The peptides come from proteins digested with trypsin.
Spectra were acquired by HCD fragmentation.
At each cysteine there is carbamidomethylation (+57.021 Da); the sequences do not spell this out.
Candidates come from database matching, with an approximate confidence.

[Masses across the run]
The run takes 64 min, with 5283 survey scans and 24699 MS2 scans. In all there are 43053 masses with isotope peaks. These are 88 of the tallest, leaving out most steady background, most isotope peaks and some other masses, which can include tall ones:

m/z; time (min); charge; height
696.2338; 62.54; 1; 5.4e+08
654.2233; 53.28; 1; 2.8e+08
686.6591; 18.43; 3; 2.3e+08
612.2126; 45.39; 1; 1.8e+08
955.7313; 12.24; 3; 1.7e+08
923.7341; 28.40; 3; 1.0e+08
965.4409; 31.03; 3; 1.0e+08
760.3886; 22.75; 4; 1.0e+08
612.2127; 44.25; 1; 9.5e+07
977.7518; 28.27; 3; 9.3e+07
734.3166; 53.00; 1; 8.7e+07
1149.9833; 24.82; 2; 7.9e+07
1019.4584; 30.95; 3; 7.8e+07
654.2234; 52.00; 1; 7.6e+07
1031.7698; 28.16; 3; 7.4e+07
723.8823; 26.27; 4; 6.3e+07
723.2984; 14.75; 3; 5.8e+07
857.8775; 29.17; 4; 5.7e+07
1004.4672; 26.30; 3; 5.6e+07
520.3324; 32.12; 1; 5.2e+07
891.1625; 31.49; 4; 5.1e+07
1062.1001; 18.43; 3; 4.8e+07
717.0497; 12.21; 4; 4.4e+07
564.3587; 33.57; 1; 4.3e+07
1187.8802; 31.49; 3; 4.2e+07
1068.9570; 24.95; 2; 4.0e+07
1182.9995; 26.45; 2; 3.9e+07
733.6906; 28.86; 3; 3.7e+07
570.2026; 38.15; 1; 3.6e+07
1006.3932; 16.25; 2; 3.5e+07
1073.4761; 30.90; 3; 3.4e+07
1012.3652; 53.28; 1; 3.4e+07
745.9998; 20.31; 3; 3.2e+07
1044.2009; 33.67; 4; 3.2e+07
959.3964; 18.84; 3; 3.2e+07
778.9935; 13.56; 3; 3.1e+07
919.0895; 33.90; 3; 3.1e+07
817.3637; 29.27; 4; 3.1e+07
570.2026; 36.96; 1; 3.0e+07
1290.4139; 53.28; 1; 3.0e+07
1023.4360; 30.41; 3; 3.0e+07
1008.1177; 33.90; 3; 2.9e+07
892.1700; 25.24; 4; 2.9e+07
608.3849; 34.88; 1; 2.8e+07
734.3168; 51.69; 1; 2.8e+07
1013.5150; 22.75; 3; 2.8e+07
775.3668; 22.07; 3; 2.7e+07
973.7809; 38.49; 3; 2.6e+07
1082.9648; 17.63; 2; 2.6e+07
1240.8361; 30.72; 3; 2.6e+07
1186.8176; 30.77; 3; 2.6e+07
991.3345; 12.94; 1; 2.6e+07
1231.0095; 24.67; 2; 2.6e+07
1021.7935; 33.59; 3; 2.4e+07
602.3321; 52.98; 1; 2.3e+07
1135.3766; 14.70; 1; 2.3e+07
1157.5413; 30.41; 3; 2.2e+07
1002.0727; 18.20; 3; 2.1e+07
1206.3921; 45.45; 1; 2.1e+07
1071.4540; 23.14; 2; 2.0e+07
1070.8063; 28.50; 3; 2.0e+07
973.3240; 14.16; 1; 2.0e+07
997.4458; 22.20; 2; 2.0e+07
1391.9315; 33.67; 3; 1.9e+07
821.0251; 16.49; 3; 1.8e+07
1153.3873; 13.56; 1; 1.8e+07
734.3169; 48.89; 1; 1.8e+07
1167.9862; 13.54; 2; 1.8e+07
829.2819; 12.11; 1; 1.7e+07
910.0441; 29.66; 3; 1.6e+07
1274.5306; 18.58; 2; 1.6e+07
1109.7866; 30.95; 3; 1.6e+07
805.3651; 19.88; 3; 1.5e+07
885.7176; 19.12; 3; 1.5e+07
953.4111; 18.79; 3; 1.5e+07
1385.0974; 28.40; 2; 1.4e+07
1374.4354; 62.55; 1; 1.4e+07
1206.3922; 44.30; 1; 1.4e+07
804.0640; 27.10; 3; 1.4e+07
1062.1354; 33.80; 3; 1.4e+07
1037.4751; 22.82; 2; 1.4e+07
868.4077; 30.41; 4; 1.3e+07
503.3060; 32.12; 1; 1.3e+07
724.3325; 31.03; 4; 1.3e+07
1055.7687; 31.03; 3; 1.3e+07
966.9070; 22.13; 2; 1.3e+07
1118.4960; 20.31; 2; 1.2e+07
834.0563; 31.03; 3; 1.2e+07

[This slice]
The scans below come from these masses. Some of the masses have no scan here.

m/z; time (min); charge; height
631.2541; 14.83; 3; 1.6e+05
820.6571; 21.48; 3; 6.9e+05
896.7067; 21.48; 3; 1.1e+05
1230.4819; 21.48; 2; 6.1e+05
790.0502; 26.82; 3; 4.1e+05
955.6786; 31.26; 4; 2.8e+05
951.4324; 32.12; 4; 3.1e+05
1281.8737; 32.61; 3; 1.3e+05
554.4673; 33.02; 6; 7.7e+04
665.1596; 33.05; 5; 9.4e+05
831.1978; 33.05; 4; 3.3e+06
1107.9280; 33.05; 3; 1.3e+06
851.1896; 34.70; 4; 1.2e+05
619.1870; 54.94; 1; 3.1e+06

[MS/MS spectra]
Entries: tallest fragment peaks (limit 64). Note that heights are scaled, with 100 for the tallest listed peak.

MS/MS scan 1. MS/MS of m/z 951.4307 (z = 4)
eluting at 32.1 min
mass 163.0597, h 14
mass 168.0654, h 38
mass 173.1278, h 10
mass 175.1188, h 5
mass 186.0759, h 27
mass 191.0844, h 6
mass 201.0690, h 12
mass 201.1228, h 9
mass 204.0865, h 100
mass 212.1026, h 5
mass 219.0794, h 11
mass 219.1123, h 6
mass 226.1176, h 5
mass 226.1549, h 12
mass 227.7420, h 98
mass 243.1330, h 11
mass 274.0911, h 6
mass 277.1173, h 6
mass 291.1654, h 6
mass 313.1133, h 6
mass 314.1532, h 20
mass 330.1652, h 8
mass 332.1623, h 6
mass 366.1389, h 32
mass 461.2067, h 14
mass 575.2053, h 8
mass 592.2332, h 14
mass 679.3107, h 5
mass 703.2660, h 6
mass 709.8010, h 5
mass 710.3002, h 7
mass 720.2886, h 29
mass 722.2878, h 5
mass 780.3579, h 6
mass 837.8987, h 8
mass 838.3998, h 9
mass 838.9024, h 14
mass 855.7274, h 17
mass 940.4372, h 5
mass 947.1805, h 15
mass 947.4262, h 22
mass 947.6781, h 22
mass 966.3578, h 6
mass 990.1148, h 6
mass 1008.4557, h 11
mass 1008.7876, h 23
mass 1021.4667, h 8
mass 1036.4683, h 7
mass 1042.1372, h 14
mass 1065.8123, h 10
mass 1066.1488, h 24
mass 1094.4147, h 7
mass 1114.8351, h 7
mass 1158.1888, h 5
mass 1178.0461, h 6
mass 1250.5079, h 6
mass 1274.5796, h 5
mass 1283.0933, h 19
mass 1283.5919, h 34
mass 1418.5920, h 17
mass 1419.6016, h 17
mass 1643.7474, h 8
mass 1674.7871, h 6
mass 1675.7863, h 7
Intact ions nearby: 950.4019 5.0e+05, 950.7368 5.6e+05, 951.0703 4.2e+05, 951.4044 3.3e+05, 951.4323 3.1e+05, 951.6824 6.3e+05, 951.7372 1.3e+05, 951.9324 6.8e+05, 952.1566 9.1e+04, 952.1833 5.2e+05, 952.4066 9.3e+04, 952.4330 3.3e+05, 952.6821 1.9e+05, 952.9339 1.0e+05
Best hit: MSLEFATGDGTQPNGGLSHTGTPKPAGVQMDQPCCR
Estimated confidence: 90%
Fragment ions:
mass 163.0597, h 14, annotation none
mass 168.0654, h 38, annotation none
mass 173.1278, h 10, annotation none
mass 175.1188, h 5, annotation y1+
mass 186.0759, h 27, annotation none
mass 191.0844, h 6, annotation a2+
mass 201.0690, h 12, annotation b2-H2O+
mass 201.1228, h 9, annotation none
mass 204.0865, h 100, annotation none
mass 212.1026, h 5, annotation none
mass 219.0794, h 11, annotation b2+
mass 219.1123, h 6, annotation none
mass 226.1176, h 5, annotation internal PAG
mass 226.1549, h 12, annotation none
mass 227.7420, h 98, annotation none
mass 243.1330, h 11, annotation none
mass 274.0911, h 6, annotation none
mass 277.1173, h 6, annotation none
mass 291.1654, h 6, annotation none
mass 313.1133, h 6, annotation none
mass 314.1532, h 20, annotation b3-H2O+
mass 330.1652, h 8, annotation internal SLE
mass 332.1623, h 6, annotation b3+
mass 366.1389, h 32, annotation none
mass 461.2067, h 14, annotation b4+
mass 575.2053, h 8, annotation y4-NH3+
mass 592.2332, h 14, annotation y4+
mass 679.3107, h 5, annotation b6+
mass 703.2660, h 6, annotation y5-NH3+
mass 709.8010, h 5, annotation y12++
mass 710.3002, h 7, annotation y12++ isotope
mass 720.2886, h 29, annotation y5+
mass 722.2878, h 5, annotation none
mass 780.3579, h 6, annotation b7+
mass 837.8987, h 8, annotation none
mass 838.3998, h 9, annotation none
mass 838.9024, h 14, annotation none
mass 855.7274, h 17, annotation y24+++
mass 940.4372, h 5, annotation none
mass 947.1805, h 15, annotation parent-NH3++++
mass 947.4262, h 22, annotation parent-NH3++++ isotope
mass 947.6781, h 22, annotation parent-NH3++++ 2nd isotope
mass 966.3578, h 6, annotation y7+
mass 990.1148, h 6, annotation none
mass 1008.4557, h 11, annotation y29+++
mass 1008.7876, h 23, annotation y29+++ isotope
mass 1021.4667, h 8, annotation none
mass 1036.4683, h 7, annotation none
mass 1042.1372, h 14, annotation y30+++
mass 1065.8123, h 10, annotation y31+++
mass 1066.1488, h 24, annotation y31+++ isotope
mass 1094.4147, h 7, annotation y8+
mass 1114.8351, h 7, annotation y32+++
mass 1158.1888, h 5, annotation none
mass 1178.0461, h 6, annotation none
mass 1250.5079, h 6, annotation y10+
mass 1274.5796, h 5, annotation y24-NH3++
mass 1283.0933, h 19, annotation y24++
mass 1283.5919, h 34, annotation y24++ isotope
mass 1418.5920, h 17, annotation y12+
mass 1419.6016, h 17, annotation y12+ isotope
mass 1643.7474, h 8, annotation y14+
mass 1674.7871, h 6, annotation none
mass 1675.7863, h 7, annotation none

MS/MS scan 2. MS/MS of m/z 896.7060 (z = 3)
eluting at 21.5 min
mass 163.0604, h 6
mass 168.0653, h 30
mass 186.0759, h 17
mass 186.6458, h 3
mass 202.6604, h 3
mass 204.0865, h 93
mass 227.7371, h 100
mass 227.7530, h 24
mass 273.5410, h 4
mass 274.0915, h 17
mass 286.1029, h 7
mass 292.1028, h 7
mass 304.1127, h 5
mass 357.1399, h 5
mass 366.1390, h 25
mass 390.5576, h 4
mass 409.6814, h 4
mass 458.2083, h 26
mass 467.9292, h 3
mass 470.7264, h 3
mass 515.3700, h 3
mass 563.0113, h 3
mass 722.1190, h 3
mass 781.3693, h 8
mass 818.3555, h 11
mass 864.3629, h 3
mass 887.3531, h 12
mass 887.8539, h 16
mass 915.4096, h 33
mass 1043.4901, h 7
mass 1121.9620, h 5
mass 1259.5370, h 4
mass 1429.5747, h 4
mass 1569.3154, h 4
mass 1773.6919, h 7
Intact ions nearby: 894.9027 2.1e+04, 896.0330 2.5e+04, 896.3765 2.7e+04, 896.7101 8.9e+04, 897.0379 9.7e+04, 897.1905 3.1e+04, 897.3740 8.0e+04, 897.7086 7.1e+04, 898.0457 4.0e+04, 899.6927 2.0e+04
Best hit: SDTAAGGECAGHDSLSQEPPGCSNQR
Estimated confidence: 60%
Fragment ions:
mass 163.0604, h 6, annotation none
mass 168.0653, h 30, annotation none
mass 186.0759, h 17, annotation none
mass 186.6458, h 3, annotation none
mass 202.6604, h 3, annotation none
mass 204.0865, h 93, annotation none
mass 227.7371, h 100, annotation none
mass 227.7530, h 24, annotation none
mass 273.5410, h 4, annotation none
mass 274.0915, h 17, annotation none
mass 286.1029, h 7, annotation b3-H2O+
mass 292.1028, h 7, annotation none
mass 304.1127, h 5, annotation b3+
mass 357.1399, h 5, annotation b4-H2O+
mass 366.1390, h 25, annotation none
mass 390.5576, h 4, annotation none
mass 409.6814, h 4, annotation y7++
mass 458.2083, h 26, annotation y8++
mass 467.9292, h 3, annotation none
mass 470.7264, h 3, annotation none
mass 515.3700, h 3, annotation none
mass 563.0113, h 3, annotation none
mass 722.1190, h 3, annotation none
mass 781.3693, h 8, annotation none
mass 818.3555, h 11, annotation y7+
mass 864.3629, h 3, annotation none
mass 887.3531, h 12, annotation b18++
mass 887.8539, h 16, annotation b18++ isotope
mass 915.4096, h 33, annotation y8+
mass 1043.4901, h 7, annotation none
mass 1121.9620, h 5, annotation y21++
mass 1259.5370, h 4, annotation y11+
mass 1429.5747, h 4, annotation b15+
mass 1569.3154, h 4, annotation none
mass 1773.6919, h 7, annotation b18+

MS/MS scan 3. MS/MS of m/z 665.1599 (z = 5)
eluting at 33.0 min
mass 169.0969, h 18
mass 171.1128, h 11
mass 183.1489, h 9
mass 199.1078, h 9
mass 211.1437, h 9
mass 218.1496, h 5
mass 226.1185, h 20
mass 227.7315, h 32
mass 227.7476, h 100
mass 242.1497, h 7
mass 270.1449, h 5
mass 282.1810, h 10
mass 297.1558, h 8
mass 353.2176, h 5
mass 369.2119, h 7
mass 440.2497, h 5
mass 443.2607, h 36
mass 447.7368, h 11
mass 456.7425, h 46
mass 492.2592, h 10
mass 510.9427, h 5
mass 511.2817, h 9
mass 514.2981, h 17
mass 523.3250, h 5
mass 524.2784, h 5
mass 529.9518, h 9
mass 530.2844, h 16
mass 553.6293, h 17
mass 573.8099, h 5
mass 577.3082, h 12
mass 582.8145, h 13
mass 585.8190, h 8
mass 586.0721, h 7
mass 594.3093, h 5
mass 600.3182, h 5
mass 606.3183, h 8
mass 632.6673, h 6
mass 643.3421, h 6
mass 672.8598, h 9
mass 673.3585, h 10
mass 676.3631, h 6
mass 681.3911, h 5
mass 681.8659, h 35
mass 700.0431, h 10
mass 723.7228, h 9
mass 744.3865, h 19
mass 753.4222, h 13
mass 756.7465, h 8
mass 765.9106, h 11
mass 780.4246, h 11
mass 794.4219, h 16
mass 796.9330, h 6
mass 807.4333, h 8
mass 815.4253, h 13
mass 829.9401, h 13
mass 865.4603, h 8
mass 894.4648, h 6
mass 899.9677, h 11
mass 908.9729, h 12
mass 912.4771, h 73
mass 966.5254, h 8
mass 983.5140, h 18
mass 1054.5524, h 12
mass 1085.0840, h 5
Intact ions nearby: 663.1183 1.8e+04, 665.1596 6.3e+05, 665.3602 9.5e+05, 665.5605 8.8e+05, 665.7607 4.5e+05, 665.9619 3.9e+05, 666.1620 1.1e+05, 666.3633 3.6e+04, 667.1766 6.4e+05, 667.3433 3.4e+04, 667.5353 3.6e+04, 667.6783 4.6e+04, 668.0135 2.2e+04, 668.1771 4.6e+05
Best hit: VPATSKPSPTPTPTPAGAASPLAAVAAPATEAPQAK
Estimated confidence: 99%
Fragment ions:
mass 169.0969, h 18, annotation internal PA
mass 171.1128, h 11, annotation internal AV
mass 183.1489, h 9, annotation internal PL-CO
mass 199.1078, h 9, annotation internal PT
mass 211.1437, h 9, annotation internal PL
mass 218.1496, h 5, annotation y2+
mass 226.1185, h 20, annotation internal PQ
mass 227.7315, h 32, annotation none
mass 227.7476, h 100, annotation none
mass 242.1497, h 7, annotation internal AAV
mass 270.1449, h 5, annotation internal PAT
mass 282.1810, h 10, annotation internal PLA
mass 297.1558, h 8, annotation internal APQ
mass 353.2176, h 5, annotation internal PLAA
mass 369.2119, h 7, annotation b4+
mass 440.2497, h 5, annotation none
mass 443.2607, h 36, annotation y4+
mass 447.7368, h 11, annotation y9-H2O++
mass 456.7425, h 46, annotation y9++
mass 492.2592, h 10, annotation y10++
mass 510.9427, h 5, annotation none
mass 511.2817, h 9, annotation none
mass 514.2981, h 17, annotation y5+
mass 523.3250, h 5, annotation internal PLAAVA
mass 524.2784, h 5, annotation none
mass 529.9518, h 9, annotation none
mass 530.2844, h 16, annotation none
mass 553.6293, h 17, annotation none
mass 573.8099, h 5, annotation b12-H2O++
mass 577.3082, h 12, annotation y12++
mass 582.8145, h 13, annotation b12++
mass 585.8190, h 8, annotation none
mass 586.0721, h 7, annotation none
mass 594.3093, h 5, annotation none
mass 600.3182, h 5, annotation none
mass 606.3183, h 8, annotation none
mass 632.6673, h 6, annotation none
mass 643.3421, h 6, annotation y6+
mass 672.8598, h 9, annotation b14-H2O++
mass 673.3585, h 10, annotation b14-NH3++
mass 676.3631, h 6, annotation none
mass 681.3911, h 5, annotation b7+
mass 681.8659, h 35, annotation b14++
mass 700.0431, h 10, annotation none
mass 723.7228, h 9, annotation none
mass 744.3865, h 19, annotation y7+
mass 753.4222, h 13, annotation y16++
mass 756.7465, h 8, annotation none
mass 765.9106, h 11, annotation b16++
mass 780.4246, h 11, annotation none
mass 794.4219, h 16, annotation b17++
mass 796.9330, h 6, annotation y17++
mass 807.4333, h 8, annotation none
mass 815.4253, h 13, annotation y8+
mass 829.9401, h 13, annotation b18++
mass 865.4603, h 8, annotation b19++
mass 894.4648, h 6, annotation y9-H2O+
mass 899.9677, h 11, annotation b20-H2O++
mass 908.9729, h 12, annotation b20++
mass 912.4771, h 73, annotation y9+
mass 966.5254, h 8, annotation b10+
mass 983.5140, h 18, annotation y10+
mass 1054.5524, h 12, annotation y11+
mass 1085.0840, h 5, annotation b24++

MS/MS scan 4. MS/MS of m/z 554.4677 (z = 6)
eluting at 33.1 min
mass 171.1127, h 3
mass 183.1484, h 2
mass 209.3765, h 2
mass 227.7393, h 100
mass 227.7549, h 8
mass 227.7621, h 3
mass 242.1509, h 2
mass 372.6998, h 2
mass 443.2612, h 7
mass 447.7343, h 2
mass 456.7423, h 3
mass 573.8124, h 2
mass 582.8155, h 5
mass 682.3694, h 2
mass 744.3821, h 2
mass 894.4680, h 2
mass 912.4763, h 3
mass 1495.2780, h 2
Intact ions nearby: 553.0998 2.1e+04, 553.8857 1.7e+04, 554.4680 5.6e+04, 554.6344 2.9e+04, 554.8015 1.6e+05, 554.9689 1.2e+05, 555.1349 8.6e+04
The same neutral mass as scan 3, at another charge and at about the same time. Recurring here: scan 3's b12++, y4+, y7+, y9+ and y9++.
Best hit: VPATSKPSPTPTPTPAGAASPLAAVAAPATEAPQAK
Estimated confidence: 60%
Fragment ions:
mass 171.1127, h 3, annotation none
mass 183.1484, h 2, annotation none
mass 209.3765, h 2, annotation none
mass 227.7393, h 100, annotation none
mass 227.7549, h 8, annotation none
mass 227.7621, h 3, annotation none
mass 242.1509, h 2, annotation none
mass 372.6998, h 2, annotation y7++
mass 443.2612, h 7, annotation y4+
mass 447.7343, h 2, annotation y9-H2O++
mass 456.7423, h 3, annotation y9++
mass 573.8124, h 2, annotation b12-H2O++
mass 582.8155, h 5, annotation b12++
mass 682.3694, h 2, annotation none
mass 744.3821, h 2, annotation y7+
mass 894.4680, h 2, annotation y9-H2O+
mass 912.4763, h 3, annotation y9+
mass 1495.2780, h 2, annotation none

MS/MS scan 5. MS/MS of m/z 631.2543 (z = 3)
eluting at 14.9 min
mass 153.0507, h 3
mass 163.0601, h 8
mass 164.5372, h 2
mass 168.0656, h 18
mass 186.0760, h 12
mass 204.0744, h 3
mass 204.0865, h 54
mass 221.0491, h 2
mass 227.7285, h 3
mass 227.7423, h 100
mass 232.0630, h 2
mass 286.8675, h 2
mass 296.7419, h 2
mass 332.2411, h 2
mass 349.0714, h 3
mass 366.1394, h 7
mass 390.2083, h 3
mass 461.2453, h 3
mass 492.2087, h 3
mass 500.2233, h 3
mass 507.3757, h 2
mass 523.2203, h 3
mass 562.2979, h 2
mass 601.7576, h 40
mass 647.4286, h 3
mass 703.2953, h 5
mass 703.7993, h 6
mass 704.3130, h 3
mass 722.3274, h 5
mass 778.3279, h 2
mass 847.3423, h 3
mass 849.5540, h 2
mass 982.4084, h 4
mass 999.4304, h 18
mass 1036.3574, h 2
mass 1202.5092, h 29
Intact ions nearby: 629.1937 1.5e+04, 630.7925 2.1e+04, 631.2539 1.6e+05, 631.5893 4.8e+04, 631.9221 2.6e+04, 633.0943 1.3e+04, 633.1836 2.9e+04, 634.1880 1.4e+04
Best hit: YN[+892.3172]CTATNR
Estimated confidence: 90%
Fragment ions:
mass 153.0507, h 3, annotation none
mass 163.0601, h 8, annotation none
mass 164.5372, h 2, annotation none
mass 168.0656, h 18, annotation HexNAc-2H2O oxonium
mass 186.0760, h 12, annotation HexNAc-H2O oxonium
mass 204.0744, h 3, annotation none
mass 204.0865, h 54, annotation HexNAc oxonium
mass 221.0491, h 2, annotation none
mass 227.7285, h 3, annotation none
mass 227.7423, h 100, annotation none
mass 232.0630, h 2, annotation none
mass 286.8675, h 2, annotation none
mass 296.7419, h 2, annotation none
mass 332.2411, h 2, annotation none
mass 349.0714, h 3, annotation none
mass 366.1394, h 7, annotation HexHexNAc oxonium
mass 390.2083, h 3, annotation y3+
mass 461.2453, h 3, annotation y4+
mass 492.2087, h 3, annotation none
mass 500.2233, h 3, annotation Y0++
mass 507.3757, h 2, annotation none
mass 523.2203, h 3, annotation Y3+++
mass 562.2979, h 2, annotation y5+
mass 601.7576, h 40, annotation Y1++
mass 647.4286, h 3, annotation none
mass 703.2953, h 5, annotation Y2++
mass 703.7993, h 6, annotation Y2++ isotope
mass 704.3130, h 3, annotation y6-H2O+
mass 722.3274, h 5, annotation y6+
mass 778.3279, h 2, annotation none
mass 847.3423, h 3, annotation none
mass 849.5540, h 2, annotation none
mass 982.4084, h 4, annotation none
mass 999.4304, h 18, annotation Y0+
mass 1036.3574, h 2, annotation none
mass 1202.5092, h 29, annotation Y1+

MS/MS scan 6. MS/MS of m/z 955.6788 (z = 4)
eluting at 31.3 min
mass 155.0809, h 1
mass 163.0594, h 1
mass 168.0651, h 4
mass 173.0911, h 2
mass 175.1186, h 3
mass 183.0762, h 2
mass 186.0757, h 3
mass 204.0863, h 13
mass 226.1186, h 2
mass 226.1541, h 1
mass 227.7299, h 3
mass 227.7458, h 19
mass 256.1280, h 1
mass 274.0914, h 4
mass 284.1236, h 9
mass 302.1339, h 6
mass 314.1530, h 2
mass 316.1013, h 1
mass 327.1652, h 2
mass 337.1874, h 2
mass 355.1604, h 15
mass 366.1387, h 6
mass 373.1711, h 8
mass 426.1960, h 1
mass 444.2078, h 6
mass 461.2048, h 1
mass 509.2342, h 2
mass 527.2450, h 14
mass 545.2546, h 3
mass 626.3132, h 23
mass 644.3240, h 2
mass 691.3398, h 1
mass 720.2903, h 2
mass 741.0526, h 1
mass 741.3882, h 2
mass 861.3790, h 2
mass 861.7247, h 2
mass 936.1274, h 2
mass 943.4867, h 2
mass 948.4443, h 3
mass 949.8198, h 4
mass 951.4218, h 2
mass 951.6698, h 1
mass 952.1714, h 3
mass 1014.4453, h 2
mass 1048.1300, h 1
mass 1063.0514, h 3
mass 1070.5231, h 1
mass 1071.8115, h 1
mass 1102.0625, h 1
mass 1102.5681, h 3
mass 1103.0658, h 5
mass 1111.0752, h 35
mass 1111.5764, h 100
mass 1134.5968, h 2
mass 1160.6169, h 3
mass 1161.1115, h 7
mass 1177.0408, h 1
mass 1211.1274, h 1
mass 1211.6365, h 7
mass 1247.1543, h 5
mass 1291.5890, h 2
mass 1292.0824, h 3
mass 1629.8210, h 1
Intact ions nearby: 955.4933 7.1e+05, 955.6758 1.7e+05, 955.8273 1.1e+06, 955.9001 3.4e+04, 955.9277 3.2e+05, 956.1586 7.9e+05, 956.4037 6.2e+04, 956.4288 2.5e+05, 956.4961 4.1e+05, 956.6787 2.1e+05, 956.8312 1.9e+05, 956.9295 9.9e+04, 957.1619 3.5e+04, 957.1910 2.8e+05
Best hit: MSLEFATGDGTQPN[+0.9840]GGLSHTGTPKPAGVQM[+15.9949]DQPCCR
Estimated confidence: 25%
Close rivals: MSLEFATGDGTQPN[+0.9840]GGLSHTGTP[+15.9949]KPAGVQMDQPCCR (10%); MSLEFATGDGTQPN[+0.9840]GGLSHTGTPKP[+15.9949]AGVQMDQPCCR (10%); MSLEFATGDGTQP[+15.9949]N[+0.9840]GGLSHTGTPKPAGVQMDQPCCR (5%)
Fragment ions (first sequence):
mass 155.0809, h 1, annotation none
mass 163.0594, h 1, annotation none
mass 168.0651, h 4, annotation none
mass 173.0911, h 2, annotation none
mass 175.1186, h 3, annotation y1+
mass 183.0762, h 2, annotation none
mass 186.0757, h 3, annotation none
mass 204.0863, h 13, annotation none
mass 226.1186, h 2, annotation none
mass 226.1541, h 1, annotation none
mass 227.7299, h 3, annotation none
mass 227.7458, h 19, annotation none
mass 256.1280, h 1, annotation none
mass 274.0914, h 4, annotation none
mass 284.1236, h 9, annotation none
mass 302.1339, h 6, annotation none
mass 314.1530, h 2, annotation b3-H2O+
mass 316.1013, h 1, annotation none
mass 327.1652, h 2, annotation none
mass 337.1874, h 2, annotation none
mass 355.1604, h 15, annotation none
mass 366.1387, h 6, annotation none
mass 373.1711, h 8, annotation none
mass 426.1960, h 1, annotation none
mass 444.2078, h 6, annotation none
mass 461.2048, h 1, annotation b4+
mass 509.2342, h 2, annotation none
mass 527.2450, h 14, annotation none
mass 545.2546, h 3, annotation none
mass 626.3132, h 23, annotation none
mass 644.3240, h 2, annotation none
mass 691.3398, h 1, annotation none
mass 720.2903, h 2, annotation y5+
mass 741.0526, h 1, annotation none
mass 741.3882, h 2, annotation none
mass 861.3790, h 2, annotation y24+++
mass 861.7247, h 2, annotation none
mass 936.1274, h 2, annotation none
mass 943.4867, h 2, annotation none
mass 948.4443, h 3, annotation none
mass 949.8198, h 4, annotation none
mass 951.4218, h 2, annotation b19++
mass 951.6698, h 1, annotation none
mass 952.1714, h 3, annotation none
mass 1014.4453, h 2, annotation none
mass 1048.1300, h 1, annotation none
mass 1063.0514, h 3, annotation none
mass 1070.5231, h 1, annotation none
mass 1071.8115, h 1, annotation none
mass 1102.0625, h 1, annotation none
mass 1102.5681, h 3, annotation none
mass 1103.0658, h 5, annotation none
mass 1111.0752, h 35, annotation none
mass 1111.5764, h 100, annotation none
mass 1134.5968, h 2, annotation none
mass 1160.6169, h 3, annotation none
mass 1161.1115, h 7, annotation none
mass 1177.0408, h 1, annotation y22-NH3++
mass 1211.1274, h 1, annotation none
mass 1211.6365, h 7, annotation none
mass 1247.1543, h 5, annotation none
mass 1291.5890, h 2, annotation y24++
mass 1292.0824, h 3, annotation y24++ isotope
mass 1629.8210, h 1, annotation none

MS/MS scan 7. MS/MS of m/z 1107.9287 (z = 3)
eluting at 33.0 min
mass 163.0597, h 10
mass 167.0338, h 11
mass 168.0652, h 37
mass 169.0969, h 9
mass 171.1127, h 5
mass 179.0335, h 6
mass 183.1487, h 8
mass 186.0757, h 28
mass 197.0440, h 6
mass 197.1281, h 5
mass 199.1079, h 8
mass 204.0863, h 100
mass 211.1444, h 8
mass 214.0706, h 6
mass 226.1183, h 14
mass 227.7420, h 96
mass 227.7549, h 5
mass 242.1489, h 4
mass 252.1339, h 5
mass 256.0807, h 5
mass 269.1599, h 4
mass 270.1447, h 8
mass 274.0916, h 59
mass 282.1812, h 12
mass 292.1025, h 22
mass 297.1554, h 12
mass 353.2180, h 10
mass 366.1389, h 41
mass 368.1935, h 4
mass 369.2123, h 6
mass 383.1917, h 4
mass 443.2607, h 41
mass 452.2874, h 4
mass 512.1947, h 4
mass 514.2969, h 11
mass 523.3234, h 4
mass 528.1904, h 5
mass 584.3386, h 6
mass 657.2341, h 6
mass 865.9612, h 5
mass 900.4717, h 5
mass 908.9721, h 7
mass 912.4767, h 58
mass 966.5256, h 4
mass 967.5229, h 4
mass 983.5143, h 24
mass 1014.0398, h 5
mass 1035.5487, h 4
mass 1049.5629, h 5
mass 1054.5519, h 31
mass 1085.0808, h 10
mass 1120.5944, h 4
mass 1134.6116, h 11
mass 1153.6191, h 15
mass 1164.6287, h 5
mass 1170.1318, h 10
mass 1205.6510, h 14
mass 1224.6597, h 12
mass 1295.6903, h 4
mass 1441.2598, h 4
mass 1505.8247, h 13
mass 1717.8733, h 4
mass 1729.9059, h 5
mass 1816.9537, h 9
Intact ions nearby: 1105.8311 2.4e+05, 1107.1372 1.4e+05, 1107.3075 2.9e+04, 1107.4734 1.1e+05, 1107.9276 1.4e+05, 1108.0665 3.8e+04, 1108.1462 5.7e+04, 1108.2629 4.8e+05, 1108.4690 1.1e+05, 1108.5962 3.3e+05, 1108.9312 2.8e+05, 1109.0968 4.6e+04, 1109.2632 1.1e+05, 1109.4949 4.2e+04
Same neutral mass as scan 3, at another charge and at about the same time. The peaks in common include scan 3's b10+, b20++, b24++, y4+, y5+, y9+, y10+ and y11+.
Best hit: VPATSKPSPTPTPTPAGAASPLAAVAAPATEAPQAK
Estimated confidence: 90%
Fragment ions:
mass 163.0597, h 10, annotation none
mass 167.0338, h 11, annotation none
mass 168.0652, h 37, annotation none
mass 169.0969, h 9, annotation none
mass 171.1127, h 5, annotation none
mass 179.0335, h 6, annotation none
mass 183.1487, h 8, annotation none
mass 186.0757, h 28, annotation none
mass 197.0440, h 6, annotation none
mass 197.1281, h 5, annotation b2+
mass 199.1079, h 8, annotation none
mass 204.0863, h 100, annotation none
mass 211.1444, h 8, annotation none
mass 214.0706, h 6, annotation none
mass 226.1183, h 14, annotation internal PAG
mass 227.7420, h 96, annotation none
mass 227.7549, h 5, annotation none
mass 242.1489, h 4, annotation internal AAV
mass 252.1339, h 5, annotation internal PAT-H2O
mass 256.0807, h 5, annotation none
mass 269.1599, h 4, annotation none
mass 270.1447, h 8, annotation internal PAT
mass 274.0916, h 59, annotation none
mass 282.1812, h 12, annotation internal PLA
mass 292.1025, h 22, annotation none
mass 297.1554, h 12, annotation internal APQ
mass 353.2180, h 10, annotation internal PLAA
mass 366.1389, h 41, annotation none
mass 368.1935, h 4, annotation internal APQA
mass 369.2123, h 6, annotation b4+
mass 383.1917, h 4, annotation internal PSPT
mass 443.2607, h 41, annotation y4+
mass 452.2874, h 4, annotation internal PLAAV
mass 512.1947, h 4, annotation none
mass 514.2969, h 11, annotation y5+
mass 523.3234, h 4, annotation internal PLAAVA
mass 528.1904, h 5, annotation none
mass 584.3386, h 6, annotation b6+
mass 657.2341, h 6, annotation none
mass 865.9612, h 5, annotation none
mass 900.4717, h 5, annotation none
mass 908.9721, h 7, annotation b20++
mass 912.4767, h 58, annotation y9+
mass 966.5256, h 4, annotation b10+
mass 967.5229, h 4, annotation b10+ isotope
mass 983.5143, h 24, annotation y10+
mass 1014.0398, h 5, annotation b22++
mass 1035.5487, h 4, annotation none
mass 1049.5629, h 5, annotation b23++
mass 1054.5519, h 31, annotation y11+
mass 1085.0808, h 10, annotation b24++
mass 1120.5944, h 4, annotation none
mass 1134.6116, h 11, annotation b25++
mass 1153.6191, h 15, annotation y12+
mass 1164.6287, h 5, annotation b12+
mass 1170.1318, h 10, annotation b26++
mass 1205.6510, h 14, annotation b27++
mass 1224.6597, h 12, annotation y13+
mass 1295.6903, h 4, annotation y14+
mass 1441.2598, h 4, annotation none
mass 1505.8247, h 13, annotation y16+
mass 1717.8733, h 4, annotation none
mass 1729.9059, h 5, annotation b19+
mass 1816.9537, h 9, annotation b20+

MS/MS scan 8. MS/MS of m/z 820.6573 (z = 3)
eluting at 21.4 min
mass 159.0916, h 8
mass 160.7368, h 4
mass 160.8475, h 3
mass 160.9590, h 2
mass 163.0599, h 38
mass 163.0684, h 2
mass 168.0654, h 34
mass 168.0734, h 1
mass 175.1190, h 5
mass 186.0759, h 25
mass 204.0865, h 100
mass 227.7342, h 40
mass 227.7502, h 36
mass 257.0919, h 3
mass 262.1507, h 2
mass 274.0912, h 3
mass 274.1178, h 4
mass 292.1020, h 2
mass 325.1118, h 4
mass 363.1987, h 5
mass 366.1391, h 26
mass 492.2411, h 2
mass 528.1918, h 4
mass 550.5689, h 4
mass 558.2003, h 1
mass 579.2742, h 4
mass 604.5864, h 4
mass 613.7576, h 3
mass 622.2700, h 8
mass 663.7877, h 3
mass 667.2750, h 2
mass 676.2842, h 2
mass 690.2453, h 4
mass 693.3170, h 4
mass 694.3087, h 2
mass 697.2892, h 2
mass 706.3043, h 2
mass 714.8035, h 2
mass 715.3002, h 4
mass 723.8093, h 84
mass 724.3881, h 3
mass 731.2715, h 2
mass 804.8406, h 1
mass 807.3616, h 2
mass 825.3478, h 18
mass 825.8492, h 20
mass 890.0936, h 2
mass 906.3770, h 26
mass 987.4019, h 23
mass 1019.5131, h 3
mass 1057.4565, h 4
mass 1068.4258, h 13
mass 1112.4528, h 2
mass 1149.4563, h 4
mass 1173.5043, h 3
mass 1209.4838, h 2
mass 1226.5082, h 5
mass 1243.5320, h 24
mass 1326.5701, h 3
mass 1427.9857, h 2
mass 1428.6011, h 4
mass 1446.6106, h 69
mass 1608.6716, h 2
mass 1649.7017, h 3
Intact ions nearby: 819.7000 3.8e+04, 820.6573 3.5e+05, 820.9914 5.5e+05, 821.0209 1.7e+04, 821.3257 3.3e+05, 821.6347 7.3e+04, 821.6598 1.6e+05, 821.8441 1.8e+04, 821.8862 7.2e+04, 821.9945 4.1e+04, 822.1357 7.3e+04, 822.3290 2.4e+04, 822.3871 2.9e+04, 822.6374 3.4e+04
Best hit: WSYNNSETSR carrying about 1216 Da of N-glycan of unsettled composition
Estimated confidence: 90%
Fragment ions:
mass 159.0916, h 8, annotation imm W
mass 160.7368, h 4, annotation none
mass 160.8475, h 3, annotation none
mass 160.9590, h 2, annotation none
mass 163.0599, h 38, annotation none
mass 163.0684, h 2, annotation none
mass 168.0654, h 34, annotation HexNAc-2H2O oxonium
mass 168.0734, h 1, annotation none
mass 175.1190, h 5, annotation y1+
mass 186.0759, h 25, annotation HexNAc-H2O oxonium
mass 204.0865, h 100, annotation HexNAc oxonium
mass 227.7342, h 40, annotation none
mass 227.7502, h 36, annotation none
mass 257.0919, h 3, annotation none
mass 262.1507, h 2, annotation y2+
mass 274.0912, h 3, annotation none
mass 274.1178, h 4, annotation b2+
mass 292.1020, h 2, annotation none
mass 325.1118, h 4, annotation none
mass 363.1987, h 5, annotation y3+
mass 366.1391, h 26, annotation HexHexNAc oxonium
mass 492.2411, h 2, annotation y4+
mass 528.1918, h 4, annotation Hex2HexNAc oxonium
mass 550.5689, h 4, annotation Y2+++
mass 558.2003, h 1, annotation none
mass 579.2742, h 4, annotation y5+
mass 604.5864, h 4, annotation Y3+++
mass 613.7576, h 3, annotation none
mass 622.2700, h 8, annotation Y0++
mass 663.7877, h 3, annotation none
mass 667.2750, h 2, annotation none
mass 676.2842, h 2, annotation y6-NH3+
mass 690.2453, h 4, annotation none
mass 693.3170, h 4, annotation y6+
mass 694.3087, h 2, annotation none
mass 697.2892, h 2, annotation none
mass 706.3043, h 2, annotation none
mass 714.8035, h 2, annotation none
mass 715.3002, h 4, annotation none
mass 723.8093, h 84, annotation Y1++
mass 724.3881, h 3, annotation none
mass 731.2715, h 2, annotation none
mass 804.8406, h 1, annotation none
mass 807.3616, h 2, annotation y7+
mass 825.3478, h 18, annotation Y2++
mass 825.8492, h 20, annotation Y2++ isotope
mass 890.0936, h 2, annotation none
mass 906.3770, h 26, annotation Y3++
mass 987.4019, h 23, annotation Y4++
mass 1019.5131, h 3, annotation none
mass 1057.4565, h 4, annotation y9+
mass 1068.4258, h 13, annotation Y5++
mass 1112.4528, h 2, annotation none
mass 1149.4563, h 4, annotation none
mass 1173.5043, h 3, annotation none
mass 1209.4838, h 2, annotation none
mass 1226.5082, h 5, annotation none
mass 1243.5320, h 24, annotation Y0+
mass 1326.5701, h 3, annotation none
mass 1427.9857, h 2, annotation none
mass 1428.6011, h 4, annotation none
mass 1446.6106, h 69, annotation Y1+
mass 1608.6716, h 2, annotation none
mass 1649.7017, h 3, annotation Y2+

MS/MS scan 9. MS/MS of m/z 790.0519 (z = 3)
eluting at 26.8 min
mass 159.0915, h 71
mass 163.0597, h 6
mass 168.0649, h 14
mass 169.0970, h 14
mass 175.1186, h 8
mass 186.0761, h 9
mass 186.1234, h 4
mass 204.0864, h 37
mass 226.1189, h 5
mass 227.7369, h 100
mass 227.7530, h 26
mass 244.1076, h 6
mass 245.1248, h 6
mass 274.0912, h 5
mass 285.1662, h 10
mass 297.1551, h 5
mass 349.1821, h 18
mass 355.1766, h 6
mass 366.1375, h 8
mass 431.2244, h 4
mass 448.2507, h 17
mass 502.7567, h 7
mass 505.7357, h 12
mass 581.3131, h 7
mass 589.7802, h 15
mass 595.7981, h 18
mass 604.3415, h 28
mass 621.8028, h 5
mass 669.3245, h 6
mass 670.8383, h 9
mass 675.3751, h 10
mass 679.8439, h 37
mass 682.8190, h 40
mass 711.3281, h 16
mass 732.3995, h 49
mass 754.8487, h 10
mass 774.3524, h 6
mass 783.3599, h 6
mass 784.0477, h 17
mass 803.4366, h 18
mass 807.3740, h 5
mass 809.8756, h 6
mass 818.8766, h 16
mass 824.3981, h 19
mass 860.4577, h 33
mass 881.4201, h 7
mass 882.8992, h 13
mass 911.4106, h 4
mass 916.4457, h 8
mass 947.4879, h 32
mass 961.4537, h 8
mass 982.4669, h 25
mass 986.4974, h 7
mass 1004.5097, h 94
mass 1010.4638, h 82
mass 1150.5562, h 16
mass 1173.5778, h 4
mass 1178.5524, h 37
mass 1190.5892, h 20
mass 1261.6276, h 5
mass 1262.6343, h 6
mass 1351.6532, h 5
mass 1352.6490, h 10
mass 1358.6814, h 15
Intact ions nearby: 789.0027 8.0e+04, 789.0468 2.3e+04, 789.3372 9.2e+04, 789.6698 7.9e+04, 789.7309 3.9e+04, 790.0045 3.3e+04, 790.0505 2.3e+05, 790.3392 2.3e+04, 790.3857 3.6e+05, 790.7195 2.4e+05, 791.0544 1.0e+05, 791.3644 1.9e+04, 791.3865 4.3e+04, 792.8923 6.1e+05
Best hit: GARPAQQDGEPAWGSGAGAGVVSSR
Estimated confidence: 99%
Fragment ions:
mass 159.0915, h 71, annotation imm W
mass 163.0597, h 6, annotation none
mass 168.0649, h 14, annotation none
mass 169.0970, h 14, annotation internal PA
mass 175.1186, h 8, annotation y1+
mass 186.0761, h 9, annotation none
mass 186.1234, h 4, annotation none
mass 204.0864, h 37, annotation none
mass 226.1189, h 5, annotation none
mass 227.7369, h 100, annotation none
mass 227.7530, h 26, annotation none
mass 244.1076, h 6, annotation internal WG
mass 245.1248, h 6, annotation y2-NH3+
mass 274.0912, h 5, annotation none
mass 285.1662, h 10, annotation b3+
mass 297.1551, h 5, annotation internal PAQ
mass 349.1821, h 18, annotation y3+
mass 355.1766, h 6, annotation internal PAW
mass 366.1375, h 8, annotation none
mass 431.2244, h 4, annotation y4-NH3+
mass 448.2507, h 17, annotation y4+
mass 502.7567, h 7, annotation y12++
mass 505.7357, h 12, annotation b10++
mass 581.3131, h 7, annotation b6+
mass 589.7802, h 15, annotation b12++
mass 595.7981, h 18, annotation y13++
mass 604.3415, h 28, annotation y6+
mass 621.8028, h 5, annotation none
mass 669.3245, h 6, annotation none
mass 670.8383, h 9, annotation y15-H2O++
mass 675.3751, h 10, annotation y7+
mass 679.8439, h 37, annotation y15++
mass 682.8190, h 40, annotation b13++
mass 711.3281, h 16, annotation b14++
mass 732.3995, h 49, annotation y8+
mass 754.8487, h 10, annotation b15++
mass 774.3524, h 6, annotation b16-H2O++
mass 783.3599, h 6, annotation b16++
mass 784.0477, h 17, annotation parent-H2O+++
mass 803.4366, h 18, annotation y9+
mass 807.3740, h 5, annotation b8-NH3+
mass 809.8756, h 6, annotation b17-H2O++
mass 818.8766, h 16, annotation b17++
mass 824.3981, h 19, annotation b8+
mass 860.4577, h 33, annotation y10+
mass 881.4201, h 7, annotation b9+
mass 882.8992, h 13, annotation b19++
mass 911.4106, h 4, annotation b20++
mass 916.4457, h 8, annotation none
mass 947.4879, h 32, annotation y11+
mass 961.4537, h 8, annotation none
mass 982.4669, h 25, annotation a10+
mass 986.4974, h 7, annotation y12-H2O+
mass 1004.5097, h 94, annotation y12+
mass 1010.4638, h 82, annotation b10+
mass 1150.5562, h 16, annotation a12+
mass 1173.5778, h 4, annotation none
mass 1178.5524, h 37, annotation b12+
mass 1190.5892, h 20, annotation y13+
mass 1261.6276, h 5, annotation y14+
mass 1262.6343, h 6, annotation y14+ isotope
mass 1351.6532, h 5, annotation none
mass 1352.6490, h 10, annotation none
mass 1358.6814, h 15, annotation y15+

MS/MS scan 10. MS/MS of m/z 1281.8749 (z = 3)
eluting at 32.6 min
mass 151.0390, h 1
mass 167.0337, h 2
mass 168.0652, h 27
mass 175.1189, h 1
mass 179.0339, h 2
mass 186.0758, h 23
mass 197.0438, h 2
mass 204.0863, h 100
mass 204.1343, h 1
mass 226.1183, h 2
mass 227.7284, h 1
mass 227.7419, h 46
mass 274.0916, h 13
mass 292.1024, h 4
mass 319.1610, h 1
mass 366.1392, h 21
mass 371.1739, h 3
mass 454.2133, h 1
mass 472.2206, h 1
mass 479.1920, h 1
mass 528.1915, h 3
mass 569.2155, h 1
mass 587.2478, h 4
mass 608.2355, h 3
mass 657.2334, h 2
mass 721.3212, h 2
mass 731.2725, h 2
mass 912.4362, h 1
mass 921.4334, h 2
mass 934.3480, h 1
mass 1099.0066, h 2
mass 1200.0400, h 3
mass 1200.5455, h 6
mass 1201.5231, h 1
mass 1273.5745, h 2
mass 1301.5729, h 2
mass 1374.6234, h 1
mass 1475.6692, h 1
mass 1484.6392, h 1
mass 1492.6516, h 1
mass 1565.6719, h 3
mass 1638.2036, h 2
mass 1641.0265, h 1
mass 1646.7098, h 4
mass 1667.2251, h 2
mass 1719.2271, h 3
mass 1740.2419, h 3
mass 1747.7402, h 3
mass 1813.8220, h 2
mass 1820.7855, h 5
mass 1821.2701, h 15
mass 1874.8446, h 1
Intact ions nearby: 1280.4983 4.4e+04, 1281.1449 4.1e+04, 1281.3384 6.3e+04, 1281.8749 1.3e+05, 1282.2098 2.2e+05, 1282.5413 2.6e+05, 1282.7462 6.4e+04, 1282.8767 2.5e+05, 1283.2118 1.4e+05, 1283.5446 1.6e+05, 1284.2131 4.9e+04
Best hit: CPLTDPQVSNYSLIECDGK, glycosylated (about 1648 Da of glycan, composition uncertain)
Estimated confidence: 90%
Fragment ions:
mass 151.0390, h 1, annotation none
mass 167.0337, h 2, annotation none
mass 168.0652, h 27, annotation HexNAc-2H2O oxonium
mass 175.1189, h 1, annotation none
mass 179.0339, h 2, annotation none
mass 186.0758, h 23, annotation HexNAc-H2O oxonium
mass 197.0438, h 2, annotation none
mass 204.0863, h 100, annotation HexNAc oxonium
mass 204.1343, h 1, annotation y2+
mass 226.1183, h 2, annotation internal PQ
mass 227.7284, h 1, annotation none
mass 227.7419, h 46, annotation none
mass 274.0916, h 13, annotation none
mass 292.1024, h 4, annotation none
mass 319.1610, h 1, annotation y3+
mass 366.1392, h 21, annotation HexHexNAc oxonium
mass 371.1739, h 3, annotation b3+
mass 454.2133, h 1, annotation b4-H2O+
mass 472.2206, h 1, annotation b4+
mass 479.1920, h 1, annotation y4+
mass 528.1915, h 3, annotation Hex2HexNAc oxonium
mass 569.2155, h 1, annotation none
mass 587.2478, h 4, annotation b5+
mass 608.2355, h 3, annotation y5+
mass 657.2334, h 2, annotation none
mass 721.3212, h 2, annotation y6+
mass 731.2725, h 2, annotation none
mass 912.4362, h 1, annotation none
mass 921.4334, h 2, annotation y8+
mass 934.3480, h 1, annotation none
mass 1099.0066, h 2, annotation none
mass 1200.0400, h 3, annotation Y1++
mass 1200.5455, h 6, annotation Y1++ isotope
mass 1201.5231, h 1, annotation none
mass 1273.5745, h 2, annotation none
mass 1301.5729, h 2, annotation Y2++
mass 1374.6234, h 1, annotation none
mass 1475.6692, h 1, annotation b13+
mass 1484.6392, h 1, annotation none
mass 1492.6516, h 1, annotation none
mass 1565.6719, h 3, annotation none
mass 1638.2036, h 2, annotation none
mass 1641.0265, h 1, annotation none
mass 1646.7098, h 4, annotation none
mass 1667.2251, h 2, annotation none
mass 1719.2271, h 3, annotation none
mass 1740.2419, h 3, annotation none
mass 1747.7402, h 3, annotation none
mass 1813.8220, h 2, annotation none
mass 1820.7855, h 5, annotation none
mass 1821.2701, h 15, annotation none
mass 1874.8446, h 1, annotation none

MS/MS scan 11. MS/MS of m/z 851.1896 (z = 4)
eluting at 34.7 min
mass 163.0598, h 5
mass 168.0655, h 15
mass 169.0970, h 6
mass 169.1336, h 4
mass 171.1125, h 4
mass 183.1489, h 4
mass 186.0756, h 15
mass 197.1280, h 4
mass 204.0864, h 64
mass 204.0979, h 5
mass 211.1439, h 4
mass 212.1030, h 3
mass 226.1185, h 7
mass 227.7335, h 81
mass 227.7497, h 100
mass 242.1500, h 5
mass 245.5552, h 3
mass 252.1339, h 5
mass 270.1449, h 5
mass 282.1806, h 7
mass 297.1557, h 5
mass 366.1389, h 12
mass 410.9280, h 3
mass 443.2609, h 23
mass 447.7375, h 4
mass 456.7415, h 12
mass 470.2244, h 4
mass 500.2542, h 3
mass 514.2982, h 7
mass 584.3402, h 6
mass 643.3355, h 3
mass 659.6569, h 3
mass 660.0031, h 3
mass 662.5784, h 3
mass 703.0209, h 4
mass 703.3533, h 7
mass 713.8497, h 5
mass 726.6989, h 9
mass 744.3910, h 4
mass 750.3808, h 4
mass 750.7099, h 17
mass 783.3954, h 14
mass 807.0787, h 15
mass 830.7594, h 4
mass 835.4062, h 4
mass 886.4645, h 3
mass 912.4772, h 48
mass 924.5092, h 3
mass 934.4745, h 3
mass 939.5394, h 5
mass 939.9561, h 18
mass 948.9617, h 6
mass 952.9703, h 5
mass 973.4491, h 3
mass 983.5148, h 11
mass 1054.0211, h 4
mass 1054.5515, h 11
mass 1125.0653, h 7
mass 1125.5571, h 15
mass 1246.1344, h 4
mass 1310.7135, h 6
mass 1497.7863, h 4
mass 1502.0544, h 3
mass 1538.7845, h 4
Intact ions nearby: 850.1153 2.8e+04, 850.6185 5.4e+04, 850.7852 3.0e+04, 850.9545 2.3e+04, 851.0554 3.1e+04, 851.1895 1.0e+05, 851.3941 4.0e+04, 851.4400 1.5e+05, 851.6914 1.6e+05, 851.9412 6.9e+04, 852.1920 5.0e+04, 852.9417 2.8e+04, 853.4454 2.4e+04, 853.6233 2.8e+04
Best hit: VPATSKPS[+79.9663]PTPTPTPAGAASPLAAVAAPATEAPQAK
Estimated confidence: 30%
Close rivals: VPATSKPSPTPTPTPAGAAS[+79.9663]PLAAVAAPATEAPQAK (20%); VPATSKPSPT[+79.9663]PTPTPAGAASPLAAVAAPATEAPQAK (10%); VPATSKPSPTPT[+79.9663]PTPAGAASPLAAVAAPATEAPQAK (10%)
Fragment ions (first sequence):
mass 163.0598, h 5, annotation none
mass 168.0655, h 15, annotation none
mass 169.0970, h 6, annotation none
mass 169.1336, h 4, annotation a2+
mass 171.1125, h 4, annotation none
mass 183.1489, h 4, annotation none
mass 186.0756, h 15, annotation none
mass 197.1280, h 4, annotation b2+
mass 204.0864, h 64, annotation none
mass 204.0979, h 5, annotation none
mass 211.1439, h 4, annotation none
mass 212.1030, h 3, annotation none
mass 226.1185, h 7, annotation internal PAG
mass 227.7335, h 81, annotation none
mass 227.7497, h 100, annotation none
mass 242.1500, h 5, annotation internal AAV
mass 245.5552, h 3, annotation none
mass 252.1339, h 5, annotation internal PAT-H2O
mass 270.1449, h 5, annotation internal PAT
mass 282.1806, h 7, annotation internal PLA
mass 297.1557, h 5, annotation internal APQ
mass 366.1389, h 12, annotation none
mass 410.9280, h 3, annotation none
mass 443.2609, h 23, annotation y4+
mass 447.7375, h 4, annotation y9-H2O++
mass 456.7415, h 12, annotation y9++
mass 470.2244, h 4, annotation internal PATEA
mass 500.2542, h 3, annotation none
mass 514.2982, h 7, annotation y5+
mass 584.3402, h 6, annotation b6+
mass 643.3355, h 3, annotation y6+
mass 659.6569, h 3, annotation none
mass 660.0031, h 3, annotation none
mass 662.5784, h 3, annotation none
mass 703.0209, h 4, annotation none
mass 703.3533, h 7, annotation none
mass 713.8497, h 5, annotation none
mass 726.6989, h 9, annotation none
mass 744.3910, h 4, annotation y7+
mass 750.3808, h 4, annotation none
mass 750.7099, h 17, annotation none
mass 783.3954, h 14, annotation none
mass 807.0787, h 15, annotation none
mass 830.7594, h 4, annotation none
mass 835.4062, h 4, annotation none
mass 886.4645, h 3, annotation none
mass 912.4772, h 48, annotation y9+
mass 924.5092, h 3, annotation none
mass 934.4745, h 3, annotation none
mass 939.5394, h 5, annotation none
mass 939.9561, h 18, annotation b20-H2O++
mass 948.9617, h 6, annotation b20++
mass 952.9703, h 5, annotation none
mass 973.4491, h 3, annotation none
mass 983.5148, h 11, annotation y10+
mass 1054.0211, h 4, annotation b22++
mass 1054.5515, h 11, annotation y11+
mass 1125.0653, h 7, annotation b24++
mass 1125.5571, h 15, annotation b24++ isotope
mass 1246.1344, h 4, annotation none
mass 1310.7135, h 6, annotation none
mass 1497.7863, h 4, annotation none
mass 1502.0544, h 3, annotation none
mass 1538.7845, h 4, annotation none

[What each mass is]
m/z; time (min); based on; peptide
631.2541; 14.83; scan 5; YN[+892.3172]CTATNR
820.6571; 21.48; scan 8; WSYNNSETSR with an N-glycan of about 1216 Da, composition not settled
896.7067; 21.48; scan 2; SDTAAGGECAGHDSLSQEPPGCSNQR (uncertain)
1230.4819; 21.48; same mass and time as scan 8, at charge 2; WSYNNSETSR carrying about 1216 Da of N-glycan of unsettled composition
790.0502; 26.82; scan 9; GARPAQQDGEPAWGSGAGAGVVSSR
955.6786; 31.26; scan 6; MSLEFATGDGTQPN[+0.9840]GGLSHTGTPKPAGVQM[+15.9949]DQPCCR (only a guess)
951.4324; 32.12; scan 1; MSLEFATGDGTQPNGGLSHTGTPKPAGVQMDQPCCR
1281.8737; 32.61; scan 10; CPLTDPQVSNYSLIECDGK plus an N-glycan near 1648 Da; its composition is open
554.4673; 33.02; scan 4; VPATSKPSPTPTPTPAGAASPLAAVAAPATEAPQAK (uncertain)
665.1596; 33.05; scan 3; VPATSKPSPTPTPTPAGAASPLAAVAAPATEAPQAK
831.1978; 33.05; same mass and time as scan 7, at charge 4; VPATSKPSPTPTPTPAGAASPLAAVAAPATEAPQAK
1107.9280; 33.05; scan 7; VPATSKPSPTPTPTPAGAASPLAAVAAPATEAPQAK
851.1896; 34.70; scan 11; VPATSKPS[+79.9663]PTPTPTPAGAASPLAAVAAPATEAPQAK (only a guess)
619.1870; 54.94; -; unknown